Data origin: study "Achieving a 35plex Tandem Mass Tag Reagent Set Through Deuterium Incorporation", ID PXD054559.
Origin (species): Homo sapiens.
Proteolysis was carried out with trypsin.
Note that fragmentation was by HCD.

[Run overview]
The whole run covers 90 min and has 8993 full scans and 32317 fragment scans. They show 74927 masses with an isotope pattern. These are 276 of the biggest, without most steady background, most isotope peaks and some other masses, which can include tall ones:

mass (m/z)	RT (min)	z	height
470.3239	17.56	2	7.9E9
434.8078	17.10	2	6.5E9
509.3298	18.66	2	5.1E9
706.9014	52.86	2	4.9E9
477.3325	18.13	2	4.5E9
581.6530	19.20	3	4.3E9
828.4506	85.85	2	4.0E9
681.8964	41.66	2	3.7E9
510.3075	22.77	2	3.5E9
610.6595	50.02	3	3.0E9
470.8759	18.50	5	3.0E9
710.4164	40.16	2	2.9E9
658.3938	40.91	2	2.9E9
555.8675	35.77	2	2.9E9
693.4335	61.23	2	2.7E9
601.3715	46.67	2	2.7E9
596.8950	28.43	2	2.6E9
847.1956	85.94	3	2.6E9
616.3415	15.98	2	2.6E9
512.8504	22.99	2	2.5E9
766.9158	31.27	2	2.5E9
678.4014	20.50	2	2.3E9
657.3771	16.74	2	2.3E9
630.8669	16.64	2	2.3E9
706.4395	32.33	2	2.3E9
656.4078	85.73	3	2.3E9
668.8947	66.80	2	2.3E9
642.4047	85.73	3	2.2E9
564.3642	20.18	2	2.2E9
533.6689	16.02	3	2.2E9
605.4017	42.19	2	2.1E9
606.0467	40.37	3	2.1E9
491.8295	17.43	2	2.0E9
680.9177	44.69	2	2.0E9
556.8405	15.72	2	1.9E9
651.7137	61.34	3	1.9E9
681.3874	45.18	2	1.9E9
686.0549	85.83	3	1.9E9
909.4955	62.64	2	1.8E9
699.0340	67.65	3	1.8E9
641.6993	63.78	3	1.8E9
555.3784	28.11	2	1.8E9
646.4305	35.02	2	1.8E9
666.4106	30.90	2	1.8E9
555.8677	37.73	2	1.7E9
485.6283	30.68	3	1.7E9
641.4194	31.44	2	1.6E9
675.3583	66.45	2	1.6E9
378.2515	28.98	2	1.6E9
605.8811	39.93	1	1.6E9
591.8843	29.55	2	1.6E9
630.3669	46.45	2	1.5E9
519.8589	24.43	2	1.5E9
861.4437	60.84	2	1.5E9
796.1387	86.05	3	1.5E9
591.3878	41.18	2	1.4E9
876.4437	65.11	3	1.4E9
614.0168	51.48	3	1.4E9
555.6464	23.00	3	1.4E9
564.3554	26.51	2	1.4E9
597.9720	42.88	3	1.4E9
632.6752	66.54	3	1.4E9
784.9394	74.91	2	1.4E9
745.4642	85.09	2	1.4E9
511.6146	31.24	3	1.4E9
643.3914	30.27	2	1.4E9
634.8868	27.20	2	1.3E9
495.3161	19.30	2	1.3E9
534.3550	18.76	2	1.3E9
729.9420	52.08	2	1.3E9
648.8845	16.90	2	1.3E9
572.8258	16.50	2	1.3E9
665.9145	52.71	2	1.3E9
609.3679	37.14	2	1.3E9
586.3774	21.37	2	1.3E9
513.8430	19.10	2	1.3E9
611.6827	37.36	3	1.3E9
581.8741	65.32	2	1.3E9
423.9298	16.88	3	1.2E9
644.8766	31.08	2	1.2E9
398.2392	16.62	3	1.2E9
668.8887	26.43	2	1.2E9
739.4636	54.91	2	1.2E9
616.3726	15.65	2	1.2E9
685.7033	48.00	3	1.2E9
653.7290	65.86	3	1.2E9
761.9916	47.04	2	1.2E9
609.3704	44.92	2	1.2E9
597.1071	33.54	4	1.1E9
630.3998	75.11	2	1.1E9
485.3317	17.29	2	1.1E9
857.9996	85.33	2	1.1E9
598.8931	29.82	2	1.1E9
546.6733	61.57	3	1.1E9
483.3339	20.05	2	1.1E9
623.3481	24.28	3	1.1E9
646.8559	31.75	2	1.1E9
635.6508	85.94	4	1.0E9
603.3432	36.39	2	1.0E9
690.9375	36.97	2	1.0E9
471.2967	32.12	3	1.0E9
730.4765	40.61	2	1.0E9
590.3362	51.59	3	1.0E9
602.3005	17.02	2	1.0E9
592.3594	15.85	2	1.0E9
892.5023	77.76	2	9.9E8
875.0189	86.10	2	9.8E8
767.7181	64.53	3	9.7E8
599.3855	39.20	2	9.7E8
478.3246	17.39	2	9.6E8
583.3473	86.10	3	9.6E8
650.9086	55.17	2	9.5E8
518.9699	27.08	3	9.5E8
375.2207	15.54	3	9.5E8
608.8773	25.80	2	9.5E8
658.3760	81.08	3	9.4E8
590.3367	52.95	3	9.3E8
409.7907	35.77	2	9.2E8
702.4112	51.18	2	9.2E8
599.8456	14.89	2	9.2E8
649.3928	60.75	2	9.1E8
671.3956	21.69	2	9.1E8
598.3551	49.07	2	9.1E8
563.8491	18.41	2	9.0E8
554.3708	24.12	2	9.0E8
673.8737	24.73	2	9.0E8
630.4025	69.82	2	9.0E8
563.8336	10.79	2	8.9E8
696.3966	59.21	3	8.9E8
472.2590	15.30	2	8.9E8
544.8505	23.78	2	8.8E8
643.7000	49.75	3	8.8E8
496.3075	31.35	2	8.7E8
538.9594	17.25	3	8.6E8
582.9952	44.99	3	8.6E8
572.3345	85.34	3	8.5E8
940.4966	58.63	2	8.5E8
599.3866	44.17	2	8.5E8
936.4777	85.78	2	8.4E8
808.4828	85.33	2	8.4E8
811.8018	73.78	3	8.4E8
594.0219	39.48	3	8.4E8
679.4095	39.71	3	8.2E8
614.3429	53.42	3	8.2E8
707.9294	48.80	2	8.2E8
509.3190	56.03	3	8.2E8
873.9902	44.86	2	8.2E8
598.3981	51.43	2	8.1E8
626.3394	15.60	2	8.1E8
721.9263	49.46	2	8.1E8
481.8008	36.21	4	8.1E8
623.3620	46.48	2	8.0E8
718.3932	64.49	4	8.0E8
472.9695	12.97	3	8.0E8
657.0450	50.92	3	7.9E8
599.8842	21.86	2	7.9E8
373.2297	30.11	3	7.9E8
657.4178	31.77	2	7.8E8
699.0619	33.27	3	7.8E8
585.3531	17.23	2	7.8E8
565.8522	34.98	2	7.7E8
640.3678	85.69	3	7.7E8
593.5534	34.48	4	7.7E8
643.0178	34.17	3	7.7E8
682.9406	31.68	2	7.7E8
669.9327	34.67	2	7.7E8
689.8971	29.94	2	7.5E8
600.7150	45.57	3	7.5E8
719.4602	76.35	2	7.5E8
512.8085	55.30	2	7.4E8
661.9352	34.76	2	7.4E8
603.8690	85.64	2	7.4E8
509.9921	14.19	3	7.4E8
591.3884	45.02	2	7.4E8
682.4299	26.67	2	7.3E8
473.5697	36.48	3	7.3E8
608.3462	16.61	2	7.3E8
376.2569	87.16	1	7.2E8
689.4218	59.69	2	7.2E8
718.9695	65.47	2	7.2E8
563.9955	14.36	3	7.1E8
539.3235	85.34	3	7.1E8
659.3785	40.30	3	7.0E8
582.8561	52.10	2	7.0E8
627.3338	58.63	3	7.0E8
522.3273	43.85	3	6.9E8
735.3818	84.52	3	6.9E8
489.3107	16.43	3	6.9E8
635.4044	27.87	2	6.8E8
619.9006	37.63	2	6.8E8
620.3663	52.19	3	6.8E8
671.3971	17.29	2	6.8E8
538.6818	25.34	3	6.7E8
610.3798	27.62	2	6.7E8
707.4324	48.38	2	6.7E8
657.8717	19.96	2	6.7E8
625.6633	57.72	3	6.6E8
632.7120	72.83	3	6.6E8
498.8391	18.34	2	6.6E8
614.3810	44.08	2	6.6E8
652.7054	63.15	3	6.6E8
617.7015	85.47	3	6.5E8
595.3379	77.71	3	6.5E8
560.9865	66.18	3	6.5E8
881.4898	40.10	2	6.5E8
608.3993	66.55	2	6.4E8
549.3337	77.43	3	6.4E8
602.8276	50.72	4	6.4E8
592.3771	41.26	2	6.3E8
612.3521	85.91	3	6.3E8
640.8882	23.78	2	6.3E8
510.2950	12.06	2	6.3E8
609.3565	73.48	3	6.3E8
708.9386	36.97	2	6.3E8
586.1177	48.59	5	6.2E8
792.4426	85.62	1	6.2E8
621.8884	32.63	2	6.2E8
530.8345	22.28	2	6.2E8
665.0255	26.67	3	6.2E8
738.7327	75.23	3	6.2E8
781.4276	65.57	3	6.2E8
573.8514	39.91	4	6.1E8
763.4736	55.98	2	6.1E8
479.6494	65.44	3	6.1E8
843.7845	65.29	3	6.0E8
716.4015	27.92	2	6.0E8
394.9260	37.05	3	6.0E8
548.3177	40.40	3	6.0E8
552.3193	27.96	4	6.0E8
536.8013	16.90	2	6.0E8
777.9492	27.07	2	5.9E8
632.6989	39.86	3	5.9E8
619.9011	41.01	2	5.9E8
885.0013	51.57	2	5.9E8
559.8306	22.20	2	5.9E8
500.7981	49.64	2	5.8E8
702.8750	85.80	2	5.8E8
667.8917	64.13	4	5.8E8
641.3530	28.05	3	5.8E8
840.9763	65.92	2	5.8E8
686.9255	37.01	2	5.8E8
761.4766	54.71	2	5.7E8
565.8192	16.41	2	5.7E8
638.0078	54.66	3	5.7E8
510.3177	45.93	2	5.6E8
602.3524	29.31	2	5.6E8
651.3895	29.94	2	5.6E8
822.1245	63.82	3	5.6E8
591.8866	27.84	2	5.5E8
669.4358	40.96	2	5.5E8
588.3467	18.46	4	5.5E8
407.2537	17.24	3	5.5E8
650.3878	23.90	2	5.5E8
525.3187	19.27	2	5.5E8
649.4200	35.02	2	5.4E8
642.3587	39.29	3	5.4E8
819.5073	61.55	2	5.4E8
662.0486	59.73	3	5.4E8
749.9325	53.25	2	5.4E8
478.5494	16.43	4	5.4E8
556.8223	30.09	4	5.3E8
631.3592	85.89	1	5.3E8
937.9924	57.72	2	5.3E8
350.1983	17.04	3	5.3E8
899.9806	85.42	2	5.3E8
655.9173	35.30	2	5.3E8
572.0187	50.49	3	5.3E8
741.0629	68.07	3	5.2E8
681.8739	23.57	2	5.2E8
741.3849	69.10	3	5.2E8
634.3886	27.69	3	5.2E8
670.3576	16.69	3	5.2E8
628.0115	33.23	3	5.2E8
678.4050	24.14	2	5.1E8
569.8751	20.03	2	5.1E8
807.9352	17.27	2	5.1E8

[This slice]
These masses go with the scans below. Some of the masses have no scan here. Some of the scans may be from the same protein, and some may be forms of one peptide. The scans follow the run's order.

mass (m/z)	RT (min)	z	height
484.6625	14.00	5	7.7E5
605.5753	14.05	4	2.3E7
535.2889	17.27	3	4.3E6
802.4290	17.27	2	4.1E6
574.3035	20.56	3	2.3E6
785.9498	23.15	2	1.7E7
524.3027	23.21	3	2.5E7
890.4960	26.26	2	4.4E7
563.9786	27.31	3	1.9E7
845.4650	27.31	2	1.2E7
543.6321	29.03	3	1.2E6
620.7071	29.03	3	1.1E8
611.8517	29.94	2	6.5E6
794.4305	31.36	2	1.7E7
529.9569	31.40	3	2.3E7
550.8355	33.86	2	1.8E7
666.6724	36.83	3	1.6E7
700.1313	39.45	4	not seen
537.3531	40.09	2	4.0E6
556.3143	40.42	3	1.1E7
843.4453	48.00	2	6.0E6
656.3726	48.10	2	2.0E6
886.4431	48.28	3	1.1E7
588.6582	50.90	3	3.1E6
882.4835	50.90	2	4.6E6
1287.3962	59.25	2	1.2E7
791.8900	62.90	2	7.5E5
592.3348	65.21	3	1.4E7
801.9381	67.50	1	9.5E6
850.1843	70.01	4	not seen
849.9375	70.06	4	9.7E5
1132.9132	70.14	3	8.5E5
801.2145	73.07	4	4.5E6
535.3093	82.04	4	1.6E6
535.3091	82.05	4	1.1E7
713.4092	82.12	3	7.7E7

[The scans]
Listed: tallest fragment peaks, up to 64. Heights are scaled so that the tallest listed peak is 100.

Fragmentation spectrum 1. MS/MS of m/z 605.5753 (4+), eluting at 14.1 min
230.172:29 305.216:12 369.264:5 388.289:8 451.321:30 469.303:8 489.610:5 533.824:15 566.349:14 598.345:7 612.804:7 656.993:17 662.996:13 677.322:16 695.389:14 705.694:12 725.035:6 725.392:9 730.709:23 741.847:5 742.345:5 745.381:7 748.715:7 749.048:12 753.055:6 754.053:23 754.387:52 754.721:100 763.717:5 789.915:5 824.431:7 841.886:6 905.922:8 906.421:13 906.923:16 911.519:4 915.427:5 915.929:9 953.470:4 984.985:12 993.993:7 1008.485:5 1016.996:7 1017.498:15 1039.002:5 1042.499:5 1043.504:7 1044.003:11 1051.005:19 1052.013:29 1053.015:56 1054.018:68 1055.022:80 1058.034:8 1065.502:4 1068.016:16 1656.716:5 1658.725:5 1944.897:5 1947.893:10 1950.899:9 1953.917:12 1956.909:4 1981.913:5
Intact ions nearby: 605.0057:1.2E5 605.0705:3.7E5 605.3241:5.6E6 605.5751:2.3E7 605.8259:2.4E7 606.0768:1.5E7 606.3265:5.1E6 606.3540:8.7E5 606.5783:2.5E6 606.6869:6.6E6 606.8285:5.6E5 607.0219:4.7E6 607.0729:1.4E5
What it could be: {"(+304.21)-K(+304.21)AEEERDEEEDK(+304.21)": 0.99}
From: Band 4.1-like protein 3 (EPB41L3, Q9Y2J2)
Marked peaks: 451.321 is y_1, 566.349 is y_2, 695.389 is y_3, 824.431 is y_4, 953.470 is y_5, 612.804 is y_7^2+, 677.322 is y_8^2+, 741.847 is y_9^2+, 841.886 is y_11^2+, 369.264 is b_1^2+, 469.303 is b_3^2+, 533.824 is b_4^2+, 598.345 is b_5^2+, 489.610 is b_7^3+, 984.985 is b_11^2+, 656.993 is b_11^3+, 725.392 is b_7-NH3^2+, 789.915 is b_8-NH3^2+, 305.216 is cleaved tag, 742.345 is y_9^2+ isotope

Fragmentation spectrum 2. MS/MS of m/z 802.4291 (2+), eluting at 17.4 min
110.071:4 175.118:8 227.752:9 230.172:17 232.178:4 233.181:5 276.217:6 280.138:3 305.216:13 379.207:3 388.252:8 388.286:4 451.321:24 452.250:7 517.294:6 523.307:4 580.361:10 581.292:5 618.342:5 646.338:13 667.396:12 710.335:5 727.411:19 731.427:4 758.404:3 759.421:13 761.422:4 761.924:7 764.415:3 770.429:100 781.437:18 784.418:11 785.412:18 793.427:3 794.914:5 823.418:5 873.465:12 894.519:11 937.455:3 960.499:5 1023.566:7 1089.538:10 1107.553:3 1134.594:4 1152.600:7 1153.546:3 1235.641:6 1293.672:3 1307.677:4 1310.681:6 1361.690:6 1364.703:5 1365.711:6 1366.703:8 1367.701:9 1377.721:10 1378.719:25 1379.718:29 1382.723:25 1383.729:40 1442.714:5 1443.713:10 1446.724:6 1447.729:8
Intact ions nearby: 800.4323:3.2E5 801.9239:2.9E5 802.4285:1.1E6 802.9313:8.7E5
What it could be: {"(+304.21)-M(+15.99)EELNSEK(+304.21)": 0.99}
From: Glycogen debranching enzyme (AGL, P35573)
Marked peaks: 451.321 is y_1, 580.361 is y_2, 667.396 is y_3, 781.437 is y_4, 894.519 is y_5, 1023.566 is y_6, 1152.600 is y_7, 452.250 is b_1, 581.292 is b_2, 710.335 is b_3, 823.418 is b_4, 937.455 is b_5, 1153.546 is b_7, 764.415 is y_4-NH3, 1134.594 is y_7-H2O, 517.294 is b_2-CH4SO, 646.338 is b_3-CH4SO, 759.421 is b_4-CH4SO, 873.465 is b_5-CH4SO, 960.499 is b_6-CH4SO, 1089.538 is b_7-CH4SO, 770.429 is precursor-CH4SO^2+, 793.427 is precursor-H2O^2+, 305.216 is cleaved tag

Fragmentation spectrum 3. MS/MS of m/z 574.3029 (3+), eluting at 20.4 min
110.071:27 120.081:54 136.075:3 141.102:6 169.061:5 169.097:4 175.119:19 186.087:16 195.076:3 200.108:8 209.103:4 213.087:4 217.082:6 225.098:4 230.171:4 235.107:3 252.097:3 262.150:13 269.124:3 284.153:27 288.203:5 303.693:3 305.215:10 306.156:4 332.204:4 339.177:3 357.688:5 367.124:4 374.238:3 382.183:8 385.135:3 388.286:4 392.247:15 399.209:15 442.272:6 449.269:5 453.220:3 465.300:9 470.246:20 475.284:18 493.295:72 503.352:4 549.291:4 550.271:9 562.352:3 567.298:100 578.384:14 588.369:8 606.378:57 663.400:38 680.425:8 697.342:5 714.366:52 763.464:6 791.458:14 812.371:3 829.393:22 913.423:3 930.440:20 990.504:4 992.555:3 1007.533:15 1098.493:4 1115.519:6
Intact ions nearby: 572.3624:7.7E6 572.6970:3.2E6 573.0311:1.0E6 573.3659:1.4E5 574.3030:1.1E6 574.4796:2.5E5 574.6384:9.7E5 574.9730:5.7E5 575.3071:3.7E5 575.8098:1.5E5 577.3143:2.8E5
What it could be: {"(+304.21)-STLGQTDFPAHSR": 0.99}
From: Chromodomain-helicase-DNA-binding protein 2 (CHD2, O14647)
Marked peaks: 175.119 is y_1, 262.150 is y_2, 399.209 is y_3, 200.108 is y_3^2+, 470.246 is y_4, 567.298 is y_5, 284.153 is y_5^2+, 714.366 is y_6, 357.688 is y_6^2+, 829.393 is y_7, 930.440 is y_8, 1115.519 is y_10, 392.247 is b_1, 493.295 is b_2, 606.378 is b_3, 663.400 is b_4, 791.458 is b_5, 1007.533 is b_7, 382.183 is y_3-NH3, 453.220 is y_4-NH3, 549.291 is y_5-H2O, 550.271 is y_5-NH3, 697.342 is y_6-NH3, 812.371 is y_7-NH3, 913.423 is y_8-NH3, 1098.493 is y_10-NH3, 475.284 is b_2-H2O, 588.369 is b_3-H2O, 990.504 is b_7-NH3, 465.300 is a_2, 578.384 is a_3, 763.464 is a_5, 141.102 is int. PA-CO, 169.097 is int. PA, 186.087 is int. GQ, 209.103 is int. AH, 217.082 is int. TD, 225.098 is int. HS, 306.156 is int. PAH, 110.071 is H immonium, 120.081 is F immonium, 305.215 is cleaved tag

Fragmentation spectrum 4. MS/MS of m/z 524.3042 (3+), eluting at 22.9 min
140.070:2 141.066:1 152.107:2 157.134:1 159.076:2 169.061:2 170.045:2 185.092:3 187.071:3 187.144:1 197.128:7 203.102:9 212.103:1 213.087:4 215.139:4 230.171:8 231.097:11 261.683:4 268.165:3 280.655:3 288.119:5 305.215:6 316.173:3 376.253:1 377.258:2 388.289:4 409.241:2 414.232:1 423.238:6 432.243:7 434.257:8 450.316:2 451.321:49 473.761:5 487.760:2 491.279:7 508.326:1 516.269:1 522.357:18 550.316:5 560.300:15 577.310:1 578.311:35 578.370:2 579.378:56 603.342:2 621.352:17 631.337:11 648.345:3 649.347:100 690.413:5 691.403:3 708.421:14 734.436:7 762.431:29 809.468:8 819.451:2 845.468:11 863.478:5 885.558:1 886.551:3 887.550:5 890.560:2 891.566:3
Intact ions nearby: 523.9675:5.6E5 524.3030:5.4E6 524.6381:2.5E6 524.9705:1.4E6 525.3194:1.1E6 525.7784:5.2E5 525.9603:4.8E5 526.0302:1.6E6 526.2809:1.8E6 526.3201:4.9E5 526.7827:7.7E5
What it could be: {"(+304.21)-EGSALTEGAK(+304.21)": 0.99}
From: Band 4.1-like protein 3 (EPB41L3, Q9Y2J2)
Marked peaks: 451.321 is y_1, 522.357 is y_2, 261.683 is y_2^2+, 579.378 is y_3, 708.421 is y_4, 809.468 is y_5, 434.257 is b_1, 491.279 is b_2, 578.311 is b_3, 649.347 is b_4, 762.431 is b_5, 863.478 is b_6, 690.413 is y_4-H2O, 560.300 is b_3-H2O, 631.337 is b_4-H2O, 845.468 is b_6-H2O, 550.316 is a_3, 621.352 is a_4, 734.436 is a_5, 141.066 is int. SA-H2O, 159.076 is int. SA, 169.061 is int. EG-H2O, 187.071 is int. EG, 187.144 is int. LT-CO, 197.128 is int. LT-H2O, 203.102 is int. TE-CO, 213.087 is int. TE-H2O, 215.139 is int. LT, 231.097 is int. TE, 288.119 is int. TEG, 305.215 is cleaved tag

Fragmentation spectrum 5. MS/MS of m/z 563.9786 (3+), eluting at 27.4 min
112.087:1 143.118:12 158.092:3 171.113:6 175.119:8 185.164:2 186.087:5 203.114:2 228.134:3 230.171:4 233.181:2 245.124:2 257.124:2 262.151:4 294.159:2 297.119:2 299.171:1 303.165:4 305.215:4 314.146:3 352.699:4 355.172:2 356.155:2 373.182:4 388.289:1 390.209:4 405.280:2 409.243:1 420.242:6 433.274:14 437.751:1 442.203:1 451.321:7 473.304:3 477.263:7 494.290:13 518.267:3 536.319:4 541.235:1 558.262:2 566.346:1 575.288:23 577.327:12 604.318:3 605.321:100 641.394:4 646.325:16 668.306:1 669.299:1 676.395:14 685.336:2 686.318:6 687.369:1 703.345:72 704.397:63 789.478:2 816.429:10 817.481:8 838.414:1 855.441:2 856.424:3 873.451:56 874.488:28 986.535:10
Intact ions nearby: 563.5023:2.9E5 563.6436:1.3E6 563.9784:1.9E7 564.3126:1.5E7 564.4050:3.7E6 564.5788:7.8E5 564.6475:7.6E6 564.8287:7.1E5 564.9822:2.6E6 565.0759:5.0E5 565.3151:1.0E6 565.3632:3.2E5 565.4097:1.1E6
What it could be: {"(+304.21)-N(+0.98)GQVIGIGAGQQSR": 0.99}
From: Bifunctional purine biosynthesis protein ATIC (ATIC, P31939)
Marked peaks: 175.119 is y_1, 262.151 is y_2, 390.209 is y_3, 518.267 is y_4, 575.288 is y_5, 646.325 is y_6, 703.345 is y_7, 816.429 is y_8, 873.451 is y_9, 986.535 is y_10, 420.242 is b_1, 477.263 is b_2, 605.321 is b_3, 817.481 is b_5, 874.488 is b_6, 158.092 is y_1-NH3, 245.124 is y_2-NH3, 373.182 is y_3-NH3, 558.262 is y_5-NH3, 685.336 is y_7-H2O, 686.318 is y_7-NH3, 855.441 is y_9-H2O, 856.424 is y_9-NH3, 687.369 is b_4-NH3, 577.327 is a_3, 789.478 is a_5, 143.118 is int. IG-CO, 171.113 is int. IG, 186.087 is int. GQ, 228.134 is int. QV, 257.124 is int. QQ, 299.171 is int. GIGA, 314.146 is int. GQQ, 112.087 is R-NH3 immonium, 305.215 is cleaved tag

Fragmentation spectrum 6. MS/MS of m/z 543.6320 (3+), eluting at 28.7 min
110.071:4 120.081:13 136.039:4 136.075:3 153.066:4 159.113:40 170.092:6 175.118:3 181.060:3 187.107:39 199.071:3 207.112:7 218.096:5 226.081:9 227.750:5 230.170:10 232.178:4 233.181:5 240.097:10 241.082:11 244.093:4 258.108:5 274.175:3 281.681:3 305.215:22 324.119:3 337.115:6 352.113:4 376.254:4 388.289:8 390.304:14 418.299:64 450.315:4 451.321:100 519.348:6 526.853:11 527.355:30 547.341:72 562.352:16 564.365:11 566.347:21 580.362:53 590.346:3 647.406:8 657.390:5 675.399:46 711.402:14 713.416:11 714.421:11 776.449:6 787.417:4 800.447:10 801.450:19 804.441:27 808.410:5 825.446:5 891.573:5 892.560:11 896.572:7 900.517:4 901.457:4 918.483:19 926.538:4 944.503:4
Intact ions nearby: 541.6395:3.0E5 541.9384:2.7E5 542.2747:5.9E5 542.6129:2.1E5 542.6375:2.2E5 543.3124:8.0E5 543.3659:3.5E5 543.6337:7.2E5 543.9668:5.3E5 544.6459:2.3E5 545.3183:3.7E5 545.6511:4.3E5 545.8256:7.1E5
What it could be: {"(+304.21)-LEQENMEK(+304.21)": 0.99}
From: Zinc finger CCCH domain-containing protein 13 (ZC3H13, Q5T200)
Marked peaks: 451.321 is y_1, 580.362 is y_2, 711.402 is y_3, 825.446 is y_4, 418.299 is b_1, 547.341 is b_2, 675.399 is b_3, 804.441 is b_4, 918.483 is b_5, 562.352 is y_2-H2O, 281.681 is y_2-H2O^2+, 657.390 is b_3-H2O, 787.417 is b_4-NH3, 901.457 is b_5-NH3, 390.304 is a_1, 519.348 is a_2, 647.406 is a_3, 776.449 is a_4, 226.081 is int. EN-H2O, 240.097 is int. EQ-H2O, 244.093 is int. EN, 258.108 is int. EQ, 305.215 is cleaved tag

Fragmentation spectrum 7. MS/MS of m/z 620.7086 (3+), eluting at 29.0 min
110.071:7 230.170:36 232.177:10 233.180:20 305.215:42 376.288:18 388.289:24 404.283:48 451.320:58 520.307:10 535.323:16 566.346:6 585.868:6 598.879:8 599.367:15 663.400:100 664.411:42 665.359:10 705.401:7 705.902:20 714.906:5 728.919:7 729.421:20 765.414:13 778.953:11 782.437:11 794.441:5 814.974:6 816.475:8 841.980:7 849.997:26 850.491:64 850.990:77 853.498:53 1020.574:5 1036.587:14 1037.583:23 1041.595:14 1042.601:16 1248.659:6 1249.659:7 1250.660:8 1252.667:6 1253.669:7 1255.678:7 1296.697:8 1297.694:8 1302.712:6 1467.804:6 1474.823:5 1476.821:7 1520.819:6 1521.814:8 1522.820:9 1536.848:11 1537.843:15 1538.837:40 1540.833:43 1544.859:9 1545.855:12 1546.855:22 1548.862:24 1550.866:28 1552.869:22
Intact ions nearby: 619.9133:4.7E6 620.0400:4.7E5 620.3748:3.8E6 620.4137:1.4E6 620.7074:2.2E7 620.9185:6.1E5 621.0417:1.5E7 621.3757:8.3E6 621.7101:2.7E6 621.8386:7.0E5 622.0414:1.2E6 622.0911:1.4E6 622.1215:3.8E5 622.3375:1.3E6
What it could be: {"(+304.21)-VMETK(+304.21)PDK(+304.21)": 0.99}
From: Ubiquitin recognition factor in ER-associated degradation protein 1 (UFD1, Q92890)
Marked peaks: 451.320 is y_1, 566.346 is y_2, 663.400 is y_3, 598.879 is y_5^2+, 728.919 is y_7^2+, 404.283 is b_1, 535.323 is b_2, 765.414 is b_4, 599.367 is b_5^2+, 705.401 is b_7^2+, 376.288 is a_1, 794.441 is int. METK(+304.21), 305.215 is cleaved tag

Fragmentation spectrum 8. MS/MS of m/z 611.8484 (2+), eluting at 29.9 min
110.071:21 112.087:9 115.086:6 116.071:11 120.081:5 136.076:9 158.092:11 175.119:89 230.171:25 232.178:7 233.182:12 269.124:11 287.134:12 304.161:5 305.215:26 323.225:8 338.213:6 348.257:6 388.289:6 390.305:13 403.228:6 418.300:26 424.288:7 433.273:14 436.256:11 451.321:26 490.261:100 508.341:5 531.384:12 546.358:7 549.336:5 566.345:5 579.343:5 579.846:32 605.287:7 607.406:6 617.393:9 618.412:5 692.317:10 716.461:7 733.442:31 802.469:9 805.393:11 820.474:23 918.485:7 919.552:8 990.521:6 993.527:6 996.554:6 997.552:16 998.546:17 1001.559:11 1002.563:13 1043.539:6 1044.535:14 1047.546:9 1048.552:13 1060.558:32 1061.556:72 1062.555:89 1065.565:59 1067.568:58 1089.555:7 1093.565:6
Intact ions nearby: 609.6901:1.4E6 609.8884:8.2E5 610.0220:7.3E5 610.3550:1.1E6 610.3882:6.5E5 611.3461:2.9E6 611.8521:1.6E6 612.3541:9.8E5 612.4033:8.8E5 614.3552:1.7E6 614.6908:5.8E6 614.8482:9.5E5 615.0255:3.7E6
What it could be: {"(+304.21)-LISDSVER": 0.90}
From: Zinc finger CCCH domain-containing protein 13 (ZC3H13, Q5T200)
Marked peaks: 175.119 is y_1, 304.161 is y_2, 403.228 is y_3, 490.261 is y_4, 605.287 is y_5, 692.317 is y_6, 805.393 is y_7, 418.300 is b_1, 531.384 is b_2, 618.412 is b_3, 733.442 is b_4, 820.474 is b_5, 919.552 is b_6, 158.092 is y_1-NH3, 287.134 is y_2-NH3, 802.469 is b_5-H2O, 390.305 is a_1, 112.087 is R-NH3 immonium, 305.215 is cleaved tag

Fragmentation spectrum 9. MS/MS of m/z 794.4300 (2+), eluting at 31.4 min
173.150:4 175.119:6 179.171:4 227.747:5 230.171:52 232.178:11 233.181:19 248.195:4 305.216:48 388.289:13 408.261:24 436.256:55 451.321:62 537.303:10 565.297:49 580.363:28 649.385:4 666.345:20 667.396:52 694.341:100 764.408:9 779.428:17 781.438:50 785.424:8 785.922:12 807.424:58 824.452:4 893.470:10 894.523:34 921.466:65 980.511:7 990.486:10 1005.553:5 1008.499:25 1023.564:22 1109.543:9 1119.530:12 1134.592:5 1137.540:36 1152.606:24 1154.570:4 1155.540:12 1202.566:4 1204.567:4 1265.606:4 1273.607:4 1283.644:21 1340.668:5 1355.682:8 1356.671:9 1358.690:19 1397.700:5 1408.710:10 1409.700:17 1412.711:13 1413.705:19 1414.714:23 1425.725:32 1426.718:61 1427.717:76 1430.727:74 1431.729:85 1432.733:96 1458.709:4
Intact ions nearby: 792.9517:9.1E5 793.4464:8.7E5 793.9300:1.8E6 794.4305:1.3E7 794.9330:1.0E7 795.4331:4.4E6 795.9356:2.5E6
Against scan 2, the neutral mass is about 16.00 Da lighter. The peaks in common include scan 2's y_1, y_2, y_3, y_4, y_5, y_6 and y_7. Moved by the same mass: scan 2's b_1 to 436.256, b_2 to 565.297, b_3 to 694.341, b_4 to 807.424, b_5 to 921.466.
What it could be: {"(+304.21)-MEELNSEK(+304.21)": 0.99}
From: Glycogen debranching enzyme (AGL, P35573)
Marked peaks: 451.321 is y_1, 580.363 is y_2, 667.396 is y_3, 781.438 is y_4, 894.523 is y_5, 1023.564 is y_6, 1152.606 is y_7, 436.256 is b_1, 565.297 is b_2, 694.341 is b_3, 807.424 is b_4, 921.466 is b_5, 1008.499 is b_6, 1137.540 is b_7, 649.385 is y_3-H2O, 764.408 is y_4-NH3, 1005.553 is y_6-H2O, 1134.592 is y_7-H2O, 990.486 is b_6-H2O, 1119.530 is b_7-H2O, 408.261 is a_1, 537.303 is a_2, 666.345 is a_3, 779.428 is a_4, 893.470 is a_5, 1109.543 is a_7, 785.424 is precursor-H2O^2+, 785.922 is precursor-NH3^2+, 305.216 is cleaved tag

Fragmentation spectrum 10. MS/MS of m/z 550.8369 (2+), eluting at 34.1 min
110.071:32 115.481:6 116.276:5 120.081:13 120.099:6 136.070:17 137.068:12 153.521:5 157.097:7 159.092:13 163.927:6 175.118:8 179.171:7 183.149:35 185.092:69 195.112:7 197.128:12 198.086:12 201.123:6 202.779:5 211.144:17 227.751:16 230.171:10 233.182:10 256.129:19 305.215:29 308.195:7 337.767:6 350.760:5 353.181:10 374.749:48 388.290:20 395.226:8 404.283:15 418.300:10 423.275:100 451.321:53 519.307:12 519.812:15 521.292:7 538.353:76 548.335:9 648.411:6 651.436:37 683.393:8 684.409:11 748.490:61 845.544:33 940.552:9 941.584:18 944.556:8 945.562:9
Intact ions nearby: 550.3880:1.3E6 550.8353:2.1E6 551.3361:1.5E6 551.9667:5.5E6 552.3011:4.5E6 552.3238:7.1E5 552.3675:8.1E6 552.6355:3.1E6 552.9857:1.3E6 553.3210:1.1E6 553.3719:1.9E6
What it could be: {"(+42.01)-AAAPPLSK(+304.21)": 0.99}
From: BUD13 homolog (BUD13, Q9BRD0)
Marked peaks: 451.321 is y_1, 538.353 is y_2, 651.436 is y_3, 748.490 is y_4, 374.749 is y_4^2+, 845.544 is y_5, 423.275 is y_5^2+, 185.092 is b_2, 256.129 is b_3, 353.181 is b_4, 157.097 is a_2, 183.149 is int. PL-CO, 195.112 is int. PP, 201.123 is int. LS, 211.144 is int. PL, 308.195 is int. PPL, 305.215 is cleaved tag

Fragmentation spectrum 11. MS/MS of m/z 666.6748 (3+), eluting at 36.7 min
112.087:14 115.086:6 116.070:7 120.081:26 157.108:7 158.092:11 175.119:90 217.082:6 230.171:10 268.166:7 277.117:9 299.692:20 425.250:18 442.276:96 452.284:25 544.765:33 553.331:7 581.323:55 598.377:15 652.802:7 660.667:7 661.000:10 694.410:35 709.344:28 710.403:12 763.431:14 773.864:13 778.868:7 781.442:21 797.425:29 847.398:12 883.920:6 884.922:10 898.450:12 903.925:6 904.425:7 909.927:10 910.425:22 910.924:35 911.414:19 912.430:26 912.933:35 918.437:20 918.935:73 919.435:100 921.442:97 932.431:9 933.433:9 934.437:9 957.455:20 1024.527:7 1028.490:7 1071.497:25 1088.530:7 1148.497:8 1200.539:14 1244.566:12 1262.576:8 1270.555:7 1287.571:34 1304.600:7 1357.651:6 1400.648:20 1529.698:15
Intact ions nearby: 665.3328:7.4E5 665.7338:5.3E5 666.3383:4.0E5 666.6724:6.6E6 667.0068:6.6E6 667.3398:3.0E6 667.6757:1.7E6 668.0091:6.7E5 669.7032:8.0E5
What it could be: {"(+304.21)-FELSENC(+57.02)SERPGLR": 0.99}
From: Dynactin subunit 1 (DCTN1, Q14203)
Marked peaks: 175.119 is y_1, 442.276 is y_4, 598.377 is y_5, 299.692 is y_5^2+, 1088.530 is y_9, 544.765 is y_9^2+, 1304.600 is y_11, 652.802 is y_11^2+, 709.344 is y_12^2+, 773.864 is y_13^2+, 452.284 is b_1, 581.323 is b_2, 694.410 is b_3, 781.442 is b_4, 1024.527 is b_6, 778.868 is b_10^2+, 157.108 is y_1-H2O, 158.092 is y_1-NH3, 425.250 is y_4-NH3, 797.425 is y_7-NH3, 957.455 is y_8-NH3, 1071.497 is y_9-NH3, 1200.539 is y_10-NH3, 1287.571 is y_11-NH3, 1529.698 is y_13-NH3, 763.431 is b_4-H2O, 847.398 is b_12-NH3^2+, 903.925 is b_13-NH3^2+, 553.331 is a_2, 660.667 is precursor-H2O^3+, 661.000 is precursor-NH3^3+, 217.082 is int. SE, 268.166 is int. PGL, 112.087 is R-NH3 immonium, 120.081 is F immonium, 904.425 is b_13-NH3^2+ isotope

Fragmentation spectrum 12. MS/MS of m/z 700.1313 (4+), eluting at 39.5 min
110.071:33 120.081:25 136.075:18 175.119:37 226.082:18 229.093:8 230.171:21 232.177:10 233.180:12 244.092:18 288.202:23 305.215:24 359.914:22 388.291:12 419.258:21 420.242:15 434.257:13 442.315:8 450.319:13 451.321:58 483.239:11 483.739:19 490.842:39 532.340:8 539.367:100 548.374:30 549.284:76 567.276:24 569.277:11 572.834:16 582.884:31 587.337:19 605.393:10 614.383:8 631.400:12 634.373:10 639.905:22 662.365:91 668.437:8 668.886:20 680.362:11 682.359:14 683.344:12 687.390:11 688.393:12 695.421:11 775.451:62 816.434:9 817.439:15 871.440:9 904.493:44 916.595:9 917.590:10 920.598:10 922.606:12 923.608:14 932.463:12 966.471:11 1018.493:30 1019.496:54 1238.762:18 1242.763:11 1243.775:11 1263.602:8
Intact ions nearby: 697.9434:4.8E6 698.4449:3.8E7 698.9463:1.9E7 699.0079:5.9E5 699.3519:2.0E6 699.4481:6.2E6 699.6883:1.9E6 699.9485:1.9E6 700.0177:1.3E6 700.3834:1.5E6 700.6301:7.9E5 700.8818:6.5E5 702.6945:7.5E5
What it could be: {"(+304.21)-EDILENEDEQNSPPK(+304.21)K(+304.21)": 0.99}
From: Sister chromatid cohesion protein PDS5 homolog B (PDS5B, Q9NTI5)
Marked peaks: 451.321 is y_1, 442.315 is y_2^2+, 490.842 is y_3^2+, 539.367 is y_4^2+, 359.914 is y_4^3+, 582.884 is y_5^2+, 639.905 is y_6^2+, 434.257 is b_1, 549.284 is b_2, 662.365 is b_3, 775.451 is b_4, 904.493 is b_5, 695.421 is y_7-NH3^2+, 634.373 is a_3, 226.082 is int. EN-H2O, 244.092 is int. EN, 305.215 is cleaved tag

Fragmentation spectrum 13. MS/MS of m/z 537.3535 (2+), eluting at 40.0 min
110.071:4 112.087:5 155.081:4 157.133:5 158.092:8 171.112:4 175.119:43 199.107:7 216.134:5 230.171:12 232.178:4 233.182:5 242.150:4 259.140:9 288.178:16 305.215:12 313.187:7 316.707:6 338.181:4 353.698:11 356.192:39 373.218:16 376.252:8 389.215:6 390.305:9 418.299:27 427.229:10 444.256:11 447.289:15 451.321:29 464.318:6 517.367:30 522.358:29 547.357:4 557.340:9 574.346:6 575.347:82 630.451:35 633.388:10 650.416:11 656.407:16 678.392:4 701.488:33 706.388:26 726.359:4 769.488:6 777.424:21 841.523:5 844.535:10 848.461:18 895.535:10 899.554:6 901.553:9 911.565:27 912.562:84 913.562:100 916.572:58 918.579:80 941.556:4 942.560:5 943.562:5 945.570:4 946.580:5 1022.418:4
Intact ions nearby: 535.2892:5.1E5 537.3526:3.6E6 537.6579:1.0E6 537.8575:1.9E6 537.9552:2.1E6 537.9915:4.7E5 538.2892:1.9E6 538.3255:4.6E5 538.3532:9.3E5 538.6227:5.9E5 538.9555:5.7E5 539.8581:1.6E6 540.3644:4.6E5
What it could be: {"(+304.21)-IVLATPR": 0.70, "(+304.21)-IVLAPTR": 0.20}
From: Mis18-binding protein 1 (MIS18BP1, Q6P0N0), if the peptide is right
Marked peaks, assuming the first: 175.119 is y_1, 373.218 is y_3, 444.256 is y_4, 557.340 is y_5, 656.407 is y_6, 418.299 is b_1, 517.367 is b_2, 630.451 is b_3, 701.488 is b_4, 158.092 is y_1-NH3, 356.192 is y_3-NH3, 427.229 is y_4-NH3, 390.305 is a_1, 112.087 is R-NH3 immonium, 305.215 is cleaved tag

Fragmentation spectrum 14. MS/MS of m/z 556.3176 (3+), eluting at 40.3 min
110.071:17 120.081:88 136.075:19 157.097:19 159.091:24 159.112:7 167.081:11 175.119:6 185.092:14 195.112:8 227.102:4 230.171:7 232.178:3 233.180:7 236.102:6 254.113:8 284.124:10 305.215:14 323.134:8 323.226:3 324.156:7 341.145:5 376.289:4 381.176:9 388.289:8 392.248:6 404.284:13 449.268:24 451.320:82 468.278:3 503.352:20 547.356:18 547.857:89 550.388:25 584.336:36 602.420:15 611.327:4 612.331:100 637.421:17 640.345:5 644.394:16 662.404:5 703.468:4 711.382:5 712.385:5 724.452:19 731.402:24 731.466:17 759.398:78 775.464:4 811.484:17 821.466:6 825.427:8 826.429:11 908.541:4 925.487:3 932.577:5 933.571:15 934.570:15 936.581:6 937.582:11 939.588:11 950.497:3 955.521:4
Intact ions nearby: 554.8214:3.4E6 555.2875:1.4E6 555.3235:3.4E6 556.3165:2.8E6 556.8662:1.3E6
What it could be: {"(+304.21)-SGYFPSSSVK(+304.21)": 0.99}
From: Guanine nucleotide exchange factor VAV2 (VAV2, P52735)
Marked peaks: 451.320 is y_1, 550.388 is y_2, 637.421 is y_3, 724.452 is y_4, 811.484 is y_5, 908.541 is y_6, 392.248 is b_1, 449.268 is b_2, 612.331 is b_3, 759.398 is b_4, 584.336 is a_3, 731.402 is a_4, 157.097 is int. PS-CO, 167.081 is int. PS-H2O, 185.092 is int. PS, 120.081 is F immonium, 136.075 is Y immonium, 305.215 is cleaved tag

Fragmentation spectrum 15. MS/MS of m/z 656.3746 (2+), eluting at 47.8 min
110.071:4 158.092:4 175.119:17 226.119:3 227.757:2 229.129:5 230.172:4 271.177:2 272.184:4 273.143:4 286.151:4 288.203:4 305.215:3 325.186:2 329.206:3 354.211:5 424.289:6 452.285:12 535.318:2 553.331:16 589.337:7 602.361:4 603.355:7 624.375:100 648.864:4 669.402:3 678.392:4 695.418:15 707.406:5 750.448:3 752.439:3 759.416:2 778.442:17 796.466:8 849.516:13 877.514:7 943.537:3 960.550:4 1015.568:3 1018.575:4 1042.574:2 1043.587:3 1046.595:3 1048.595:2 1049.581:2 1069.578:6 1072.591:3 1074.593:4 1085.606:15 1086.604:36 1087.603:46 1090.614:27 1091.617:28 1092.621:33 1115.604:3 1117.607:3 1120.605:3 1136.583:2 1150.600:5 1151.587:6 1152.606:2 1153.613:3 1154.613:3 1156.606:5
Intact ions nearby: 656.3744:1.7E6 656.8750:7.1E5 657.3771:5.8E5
What it could be: {"(+304.21)-FTPGAVM(+15.99)LR": 0.99}
From: Zinc finger CCCH domain-containing protein 13 (ZC3H13, Q5T200)
Marked peaks: 175.119 is y_1, 288.203 is y_2, 759.416 is y_7, 452.285 is b_1, 553.331 is b_2, 707.406 is b_4, 778.442 is b_5, 877.514 is b_6, 158.092 is y_1-NH3, 271.177 is y_2-NH3, 695.418 is y_7-CH4SO, 796.466 is y_8-CH4SO, 535.318 is b_2-H2O, 960.550 is b_7-CH4SO, 424.289 is a_1, 750.448 is a_5, 849.516 is a_6, 624.375 is precursor-CH4SO^2+, 305.215 is cleaved tag

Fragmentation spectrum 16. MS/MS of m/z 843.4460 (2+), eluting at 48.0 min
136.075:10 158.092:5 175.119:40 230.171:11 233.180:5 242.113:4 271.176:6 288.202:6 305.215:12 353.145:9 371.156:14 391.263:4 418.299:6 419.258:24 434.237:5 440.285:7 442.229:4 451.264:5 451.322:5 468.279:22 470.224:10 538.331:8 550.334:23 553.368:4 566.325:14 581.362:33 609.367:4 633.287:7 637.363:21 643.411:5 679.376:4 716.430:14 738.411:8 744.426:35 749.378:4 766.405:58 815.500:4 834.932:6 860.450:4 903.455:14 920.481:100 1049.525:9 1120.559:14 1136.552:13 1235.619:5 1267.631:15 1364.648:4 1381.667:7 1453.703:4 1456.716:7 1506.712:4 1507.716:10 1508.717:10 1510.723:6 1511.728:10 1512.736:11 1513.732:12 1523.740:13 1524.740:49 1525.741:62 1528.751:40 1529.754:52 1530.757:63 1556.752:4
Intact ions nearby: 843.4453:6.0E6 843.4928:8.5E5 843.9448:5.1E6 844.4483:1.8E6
What it could be: {"(+304.21)-NFAEPGSEVYLR": 0.99}
From: Glycogen debranching enzyme (AGL, P35573)
Marked peaks: 175.119 is y_1, 288.202 is y_2, 451.264 is y_3, 550.334 is y_4, 679.376 is y_5, 1049.525 is y_9, 1120.559 is y_10, 1267.631 is y_11, 419.258 is b_1, 566.325 is b_2, 637.363 is b_3, 766.405 is b_4, 920.481 is b_6, 1136.552 is b_8, 1235.619 is b_9, 158.092 is y_1-NH3, 271.176 is y_2-NH3, 434.237 is y_3-NH3, 749.378 is b_4-NH3, 903.455 is b_6-NH3, 1381.667 is b_10-NH3, 391.263 is a_1, 538.331 is a_2, 609.367 is a_3, 738.411 is a_4, 834.932 is precursor-NH3^2+, 242.113 is int. PGS, 371.156 is int. EPGS, 470.224 is int. PGSEV, 633.287 is int. PGSEVY, 136.075 is Y immonium, 305.215 is cleaved tag

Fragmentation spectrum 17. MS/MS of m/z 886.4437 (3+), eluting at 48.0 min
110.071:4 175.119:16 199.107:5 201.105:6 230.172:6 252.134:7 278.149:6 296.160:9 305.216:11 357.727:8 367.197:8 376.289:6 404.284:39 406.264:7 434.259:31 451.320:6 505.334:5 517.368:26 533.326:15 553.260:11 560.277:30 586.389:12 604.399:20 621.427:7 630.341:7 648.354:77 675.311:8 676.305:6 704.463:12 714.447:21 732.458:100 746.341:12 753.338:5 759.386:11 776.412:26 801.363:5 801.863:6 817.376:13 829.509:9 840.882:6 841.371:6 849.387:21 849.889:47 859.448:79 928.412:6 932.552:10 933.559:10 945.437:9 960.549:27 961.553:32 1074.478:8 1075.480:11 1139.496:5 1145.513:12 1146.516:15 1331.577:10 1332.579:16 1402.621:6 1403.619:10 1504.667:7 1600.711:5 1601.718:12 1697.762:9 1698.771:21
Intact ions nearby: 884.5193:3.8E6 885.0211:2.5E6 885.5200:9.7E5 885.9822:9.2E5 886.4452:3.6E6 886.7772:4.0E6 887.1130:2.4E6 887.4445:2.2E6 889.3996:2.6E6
What it could be: {"(+304.21)-VLSQPMPPTAGEAEQAADQQER": 0.99}
From: Hsp70-binding protein 1 (HSPBP1, Q9NZL4)
Marked peaks: 175.119 is y_1, 560.277 is y_4, 675.311 is y_5, 746.341 is y_6, 817.376 is y_7, 945.437 is y_8, 1074.478 is y_9, 1145.513 is y_10, 1331.577 is y_12, 1402.621 is y_13, 1600.711 is y_15, 1697.762 is y_16, 849.387 is y_16^2+, 404.284 is b_1, 517.368 is b_2, 604.399 is b_3, 732.458 is b_4, 829.509 is b_5, 960.549 is b_6, 928.412 is y_8-NH3, 840.882 is y_16-NH3^2+, 586.389 is b_3-H2O, 714.447 is b_4-H2O, 376.289 is a_1, 704.463 is a_4, 932.552 is a_6, 199.107 is int. PT, 278.149 is int. PPT-H2O, 296.160 is int. PPT, 367.197 is int. PPTA, 553.260 is int. PPTAGE, 305.216 is cleaved tag, 933.559 is a_6 isotope, 961.553 is b_6 isotope, 1146.516 is y_10 isotope

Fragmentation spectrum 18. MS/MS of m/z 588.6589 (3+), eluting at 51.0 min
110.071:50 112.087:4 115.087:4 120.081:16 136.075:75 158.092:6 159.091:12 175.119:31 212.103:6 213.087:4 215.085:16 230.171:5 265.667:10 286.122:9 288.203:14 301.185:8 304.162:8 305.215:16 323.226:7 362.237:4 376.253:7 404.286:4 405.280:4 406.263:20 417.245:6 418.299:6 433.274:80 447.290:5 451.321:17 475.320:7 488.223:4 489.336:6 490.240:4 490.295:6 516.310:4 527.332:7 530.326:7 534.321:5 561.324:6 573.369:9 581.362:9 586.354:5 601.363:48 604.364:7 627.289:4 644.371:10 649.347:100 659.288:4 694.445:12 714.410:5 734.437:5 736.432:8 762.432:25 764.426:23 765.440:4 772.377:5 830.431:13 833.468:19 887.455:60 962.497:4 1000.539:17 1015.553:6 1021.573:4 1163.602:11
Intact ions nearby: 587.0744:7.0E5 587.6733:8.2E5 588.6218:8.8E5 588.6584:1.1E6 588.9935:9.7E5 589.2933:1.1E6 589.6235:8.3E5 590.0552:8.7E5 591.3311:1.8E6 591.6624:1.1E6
What it could be: {"(+304.21)-QPAYLGGENLELR": 0.99}
From: Chromodomain-helicase-DNA-binding protein 2 (CHD2, O14647)
Marked peaks: 175.119 is y_1, 288.203 is y_2, 417.245 is y_3, 265.667 is y_4^2+, 644.371 is y_5, 830.431 is y_7, 887.455 is y_8, 1000.539 is y_9, 1163.602 is y_10, 433.274 is b_1, 530.326 is b_2, 601.363 is b_3, 764.426 is b_4, 158.092 is y_1-NH3, 405.280 is a_1, 573.369 is a_3, 736.432 is a_4, 112.087 is R-NH3 immonium, 136.075 is Y immonium, 305.215 is cleaved tag

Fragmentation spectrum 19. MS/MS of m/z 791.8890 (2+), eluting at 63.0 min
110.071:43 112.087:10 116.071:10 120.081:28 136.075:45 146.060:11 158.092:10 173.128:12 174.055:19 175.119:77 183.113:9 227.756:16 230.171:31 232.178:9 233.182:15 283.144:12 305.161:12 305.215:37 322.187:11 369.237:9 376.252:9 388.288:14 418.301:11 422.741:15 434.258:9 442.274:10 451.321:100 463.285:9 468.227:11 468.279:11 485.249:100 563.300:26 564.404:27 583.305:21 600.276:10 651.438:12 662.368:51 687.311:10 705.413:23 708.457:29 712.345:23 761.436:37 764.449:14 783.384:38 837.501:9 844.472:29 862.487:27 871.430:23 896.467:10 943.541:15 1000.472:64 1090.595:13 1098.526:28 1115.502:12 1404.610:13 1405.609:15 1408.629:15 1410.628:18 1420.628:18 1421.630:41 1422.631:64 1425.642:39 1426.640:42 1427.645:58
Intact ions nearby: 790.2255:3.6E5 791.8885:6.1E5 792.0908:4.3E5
What it could be: {"(+304.21)-YDEAISDYFR": 0.99}
From: Bifunctional purine biosynthesis protein ATIC (ATIC, P31939)
Marked peaks: 175.119 is y_1, 322.187 is y_2, 485.249 is y_3, 600.276 is y_4, 687.311 is y_5, 871.430 is y_7, 1000.472 is y_8, 1115.502 is y_9, 468.279 is b_1, 583.305 is b_2, 712.345 is b_3, 783.384 is b_4, 896.467 is b_5, 1098.526 is b_7, 158.092 is y_1-NH3, 305.161 is y_2-NH3, 468.227 is y_3-NH3, 112.087 is R-NH3 immonium, 120.081 is F immonium, 136.075 is Y immonium, 305.215 is cleaved tag

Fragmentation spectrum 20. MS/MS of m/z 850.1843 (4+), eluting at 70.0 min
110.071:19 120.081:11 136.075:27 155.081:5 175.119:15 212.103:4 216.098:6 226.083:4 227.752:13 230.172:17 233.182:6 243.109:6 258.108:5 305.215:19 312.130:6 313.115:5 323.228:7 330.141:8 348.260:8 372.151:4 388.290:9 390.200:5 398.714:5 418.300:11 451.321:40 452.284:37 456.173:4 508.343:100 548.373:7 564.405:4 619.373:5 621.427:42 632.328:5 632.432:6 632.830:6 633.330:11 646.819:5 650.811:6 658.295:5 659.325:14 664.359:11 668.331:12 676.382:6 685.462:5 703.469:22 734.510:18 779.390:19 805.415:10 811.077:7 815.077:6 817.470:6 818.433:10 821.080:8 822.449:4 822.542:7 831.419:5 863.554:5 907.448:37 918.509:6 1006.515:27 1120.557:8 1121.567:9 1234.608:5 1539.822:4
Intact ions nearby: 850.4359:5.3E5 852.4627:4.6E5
What it could be: {"(+304.21)-FPDDQVNNTIQNGGGDDLSNQELIGK(+304.21) picked at isotope +1": 0.50, "(+304.21)-FPDDQVNNTIQN(+0.98)GGGDDLSNQELIGK(+304.21)": 0.30, "(+304.21)-FPDDQVNNTIQNGGGDDLSN(+0.98)QELIGK(+304.21)": 0.05}
From: Mis18-binding protein 1 (MIS18BP1, Q6P0N0)
Marked peaks, assuming the first: 451.321 is y_1, 508.343 is y_2, 621.427 is y_3, 734.510 is y_4, 863.554 is y_5, 452.284 is b_1, 664.359 is b_3, 779.390 is b_4, 907.448 is b_5, 1006.515 is b_6, 1120.557 is b_7, 1234.608 is b_8, 216.098 is int. NT, 243.109 is int. QN, 258.108 is int. QE, 312.130 is int. NNT-H2O, 330.141 is int. NNT, 372.151 is int. NQE, 456.173 is int. PDDQ, 120.081 is F immonium, 305.215 is cleaved tag, 1121.567 is b_7 isotope

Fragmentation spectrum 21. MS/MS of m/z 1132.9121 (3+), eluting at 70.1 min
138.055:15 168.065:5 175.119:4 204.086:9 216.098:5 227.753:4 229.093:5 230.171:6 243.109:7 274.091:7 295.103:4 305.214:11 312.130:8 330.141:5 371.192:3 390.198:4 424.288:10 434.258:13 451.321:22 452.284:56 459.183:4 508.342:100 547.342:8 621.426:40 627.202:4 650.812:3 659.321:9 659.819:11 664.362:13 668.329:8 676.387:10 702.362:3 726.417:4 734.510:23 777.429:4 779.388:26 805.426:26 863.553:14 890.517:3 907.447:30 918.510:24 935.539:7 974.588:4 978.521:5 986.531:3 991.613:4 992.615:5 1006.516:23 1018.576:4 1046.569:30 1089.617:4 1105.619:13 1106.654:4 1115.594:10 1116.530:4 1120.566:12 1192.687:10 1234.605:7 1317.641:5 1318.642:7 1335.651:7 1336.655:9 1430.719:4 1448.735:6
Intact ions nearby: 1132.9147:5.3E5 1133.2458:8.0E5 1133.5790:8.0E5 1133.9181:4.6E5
What it could be: {"(+304.21)-FPDDQVNNTIQNGGGDDLSNQELIGK(+304.21)": 0.99}
From: Mis18-binding protein 1 (MIS18BP1, Q6P0N0)
Marked peaks: 451.321 is y_1, 508.342 is y_2, 621.426 is y_3, 734.510 is y_4, 863.553 is y_5, 991.613 is y_6, 1192.687 is y_8, 452.284 is b_1, 664.362 is b_3, 779.388 is b_4, 907.447 is b_5, 1006.516 is b_6, 1120.566 is b_7, 1234.605 is b_8, 1335.651 is b_9, 1448.735 is b_10, 974.588 is y_6-NH3, 1317.641 is b_9-H2O, 1430.719 is b_10-H2O, 424.288 is a_1, 978.521 is a_6, 216.098 is int. NT, 229.093 is int. NN, 243.109 is int. QN, 312.130 is int. NNT-H2O, 330.141 is int. NNT, 371.192 is int. QEL, 459.183 is int. SNQE, 305.214 is cleaved tag, 992.615 is y_6 isotope, 1318.642 is b_9-H2O isotope, 1336.655 is b_9 isotope

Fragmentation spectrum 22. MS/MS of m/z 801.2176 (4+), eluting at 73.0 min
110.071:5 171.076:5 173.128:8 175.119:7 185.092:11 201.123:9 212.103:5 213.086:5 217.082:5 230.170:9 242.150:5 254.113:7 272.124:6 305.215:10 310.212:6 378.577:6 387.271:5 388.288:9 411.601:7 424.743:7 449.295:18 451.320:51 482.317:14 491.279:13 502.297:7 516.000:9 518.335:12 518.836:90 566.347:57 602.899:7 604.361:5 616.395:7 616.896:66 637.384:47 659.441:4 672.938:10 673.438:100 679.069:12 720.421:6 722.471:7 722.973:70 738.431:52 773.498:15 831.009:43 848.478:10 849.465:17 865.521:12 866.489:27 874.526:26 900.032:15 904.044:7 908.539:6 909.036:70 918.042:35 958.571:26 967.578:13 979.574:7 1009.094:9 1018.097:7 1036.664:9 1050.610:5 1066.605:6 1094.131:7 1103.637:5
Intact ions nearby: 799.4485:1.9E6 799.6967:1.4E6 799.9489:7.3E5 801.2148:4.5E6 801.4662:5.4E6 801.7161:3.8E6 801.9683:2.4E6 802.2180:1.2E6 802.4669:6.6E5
What it could be: {"(+304.21)-ADIK(+304.21)PVIVTDSSVTTSLQTADK(+304.21)": 0.99}
From: PHD finger protein 12 (PHF12, Q96QT6)
Marked peaks: 451.320 is y_1, 566.347 is y_2, 637.384 is y_3, 738.431 is y_4, 866.489 is y_5, 979.574 is y_6, 1066.605 is y_7, 491.279 is b_2, 604.361 is b_3, 1036.664 is b_4, 518.836 is b_4^2+, 616.896 is b_6^2+, 673.438 is b_7^2+, 722.973 is b_8^2+, 773.498 is b_9^2+, 831.009 is b_10^2+, 874.526 is b_11^2+, 918.042 is b_12^2+, 967.578 is b_13^2+, 1018.097 is b_14^2+, 720.421 is y_4-H2O, 848.478 is y_5-H2O, 849.465 is y_5-NH3, 424.743 is y_5-H2O^2+, 865.521 is b_11-H2O^2+, 909.036 is b_12-H2O^2+, 958.571 is b_13-H2O^2+, 1009.094 is b_14-H2O^2+, 1103.637 is b_16-NH3^2+, 173.128 is int. VT-CO, 201.123 is int. VT, 217.082 is int. TD, 242.150 is int. LQ, 310.212 is int. PVI, 305.215 is cleaved tag

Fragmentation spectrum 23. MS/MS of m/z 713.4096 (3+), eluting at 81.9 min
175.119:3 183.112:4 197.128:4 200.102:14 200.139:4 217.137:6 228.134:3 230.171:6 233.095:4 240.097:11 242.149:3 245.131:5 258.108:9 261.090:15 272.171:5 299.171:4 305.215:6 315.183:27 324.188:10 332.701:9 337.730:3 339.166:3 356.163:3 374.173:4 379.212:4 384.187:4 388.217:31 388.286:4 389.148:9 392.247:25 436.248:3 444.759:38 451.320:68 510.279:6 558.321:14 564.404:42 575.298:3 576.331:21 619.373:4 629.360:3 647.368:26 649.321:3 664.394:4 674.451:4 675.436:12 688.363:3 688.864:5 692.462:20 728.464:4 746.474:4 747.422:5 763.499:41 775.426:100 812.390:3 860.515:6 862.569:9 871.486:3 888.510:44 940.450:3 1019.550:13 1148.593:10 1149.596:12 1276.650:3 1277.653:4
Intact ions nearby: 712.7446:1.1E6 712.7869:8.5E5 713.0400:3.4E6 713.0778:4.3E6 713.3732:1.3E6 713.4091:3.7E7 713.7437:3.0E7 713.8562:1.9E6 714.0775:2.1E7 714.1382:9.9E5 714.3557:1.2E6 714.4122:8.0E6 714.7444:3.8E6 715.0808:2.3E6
What it could be: {"(+304.21)-SPSAQLMEQVAQLK(+304.21)": 0.99}
From: Dynactin subunit 1 (DCTN1, Q14203)
Marked peaks: 451.320 is y_1, 564.404 is y_2, 692.462 is y_3, 763.499 is y_4, 862.569 is y_5, 392.247 is b_1, 576.331 is b_3, 647.368 is b_4, 775.426 is b_5, 888.510 is b_6, 1019.550 is b_7, 1148.593 is b_8, 1276.650 is b_9, 674.451 is y_3-H2O, 675.436 is y_3-NH3, 746.474 is y_4-NH3, 558.321 is b_3-H2O, 629.360 is b_4-H2O, 871.486 is b_6-NH3, 619.373 is a_4, 860.515 is a_6, 200.102 is int. AQ, 200.139 is int. QV-CO, 217.137 is int. LM-CO, 228.134 is int. QV, 233.095 is int. ME-CO, 240.097 is int. EQ-H2O, 242.149 is int. QL, 245.131 is int. LM, 258.108 is int. EQ, 261.090 is int. ME, 299.171 is int. QVA, 356.163 is int. LME-H2O, 374.173 is int. LME, 384.187 is int. PSAQ, 389.148 is int. MEQ, 305.215 is cleaved tag, 1149.596 is b_8 isotope, 1277.653 is b_9 isotope

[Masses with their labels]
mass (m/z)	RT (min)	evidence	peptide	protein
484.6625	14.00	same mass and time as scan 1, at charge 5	(+304.21)-K(+304.21)AEEERDEEEDK(+304.21)	EPB41L3
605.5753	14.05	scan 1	(+304.21)-K(+304.21)AEEERDEEEDK(+304.21)	EPB41L3
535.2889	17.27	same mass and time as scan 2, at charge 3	(+304.21)-M(+15.99)EELNSEK(+304.21)	AGL
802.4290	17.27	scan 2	(+304.21)-M(+15.99)EELNSEK(+304.21)	AGL
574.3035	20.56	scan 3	(+304.21)-STLGQTDFPAHSR	CHD2
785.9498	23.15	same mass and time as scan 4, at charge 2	(+304.21)-EGSALTEGAK(+304.21)	EPB41L3
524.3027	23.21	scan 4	(+304.21)-EGSALTEGAK(+304.21)	EPB41L3
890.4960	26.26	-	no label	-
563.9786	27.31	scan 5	(+304.21)-N(+0.98)GQVIGIGAGQQSR	ATIC
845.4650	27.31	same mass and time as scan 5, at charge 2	(+304.21)-N(+0.98)GQVIGIGAGQQSR	ATIC
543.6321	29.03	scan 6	(+304.21)-LEQENMEK(+304.21)	ZC3H13
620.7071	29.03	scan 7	(+304.21)-VMETK(+304.21)PDK(+304.21)	UFD1
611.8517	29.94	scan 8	(+304.21)-LISDSVER	ZC3H13
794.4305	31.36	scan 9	(+304.21)-MEELNSEK(+304.21)	AGL
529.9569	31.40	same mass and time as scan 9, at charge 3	(+304.21)-MEELNSEK(+304.21)	AGL
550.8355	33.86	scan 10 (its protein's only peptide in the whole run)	(+42.01)-AAAPPLSK(+304.21)	BUD13 (rests on one peptide)
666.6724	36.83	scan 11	(+304.21)-FELSENC(+57.02)SERPGLR	DCTN1
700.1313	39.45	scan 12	(+304.21)-EDILENEDEQNSPPK(+304.21)K(+304.21)	PDS5B
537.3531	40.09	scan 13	(+304.21)-IVLATPR (uncertain)	MIS18BP1, if the peptide is right
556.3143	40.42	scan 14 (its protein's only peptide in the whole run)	(+304.21)-SGYFPSSSVK(+304.21)	VAV2 (rests on one peptide)
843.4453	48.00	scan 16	(+304.21)-NFAEPGSEVYLR	AGL
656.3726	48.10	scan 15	(+304.21)-FTPGAVM(+15.99)LR	ZC3H13
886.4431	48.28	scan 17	(+304.21)-VLSQPMPPTAGEAEQAADQQER	HSPBP1
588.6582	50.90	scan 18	(+304.21)-QPAYLGGENLELR	CHD2
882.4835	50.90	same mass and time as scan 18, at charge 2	(+304.21)-QPAYLGGENLELR	CHD2
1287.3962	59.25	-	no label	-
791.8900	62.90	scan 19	(+304.21)-YDEAISDYFR	ATIC
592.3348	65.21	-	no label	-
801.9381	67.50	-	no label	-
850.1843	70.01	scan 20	(+304.21)-FPDDQVNNTIQNGGGDDLSNQELIGK(+304.21) picked at isotope +1 (uncertain)	MIS18BP1
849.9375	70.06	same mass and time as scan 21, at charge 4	(+304.21)-FPDDQVNNTIQNGGGDDLSNQELIGK(+304.21)	MIS18BP1
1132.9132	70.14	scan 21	(+304.21)-FPDDQVNNTIQNGGGDDLSNQELIGK(+304.21)	MIS18BP1
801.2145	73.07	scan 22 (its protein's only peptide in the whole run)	(+304.21)-ADIK(+304.21)PVIVTDSSVTTSLQTADK(+304.21)	PHF12 (rests on one peptide)
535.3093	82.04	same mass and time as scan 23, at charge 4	(+304.21)-SPSAQLMEQVAQLK(+304.21)	DCTN1
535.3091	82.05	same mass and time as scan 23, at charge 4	(+304.21)-SPSAQLMEQVAQLK(+304.21)	DCTN1
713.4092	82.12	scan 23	(+304.21)-SPSAQLMEQVAQLK(+304.21)	DCTN1

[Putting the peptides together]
- Scans 1 and 4: 2 peptides of Band 4.1-like protein 3 (EPB41L3, Q9Y2J2). These scans cover residues 473-484 and 893-902 of its 1087 residues.
- Scans 2, 9 and 16: 2 peptides of Glycogen debranching enzyme (AGL, P35573). These scans cover residues 378-385 and 470-481 of its 1532 residues.
- Scans 3 and 18: 2 peptides of Chromodomain-helicase-DNA-binding protein 2 (CHD2, O14647). These scans cover residues 391-403 and 473-485 of its 1828 residues.
- Scans 5 and 19: 2 peptides of Bifunctional purine biosynthesis protein ATIC (ATIC, P31939). These scans cover residues 185-194 and 438-451 of its 592 residues.
- Scans 6, 8 and 15: 3 peptides of Zinc finger CCCH domain-containing protein 13 (ZC3H13, Q5T200). These scans cover residues 180-187, 1362-1369 and 1521-1529 of its 1668 residues.
- Scans 11 and 23: 2 peptides of Dynactin subunit 1 (DCTN1, Q14203). These scans cover residues 630-643 and 1180-1193 of its 1278 residues.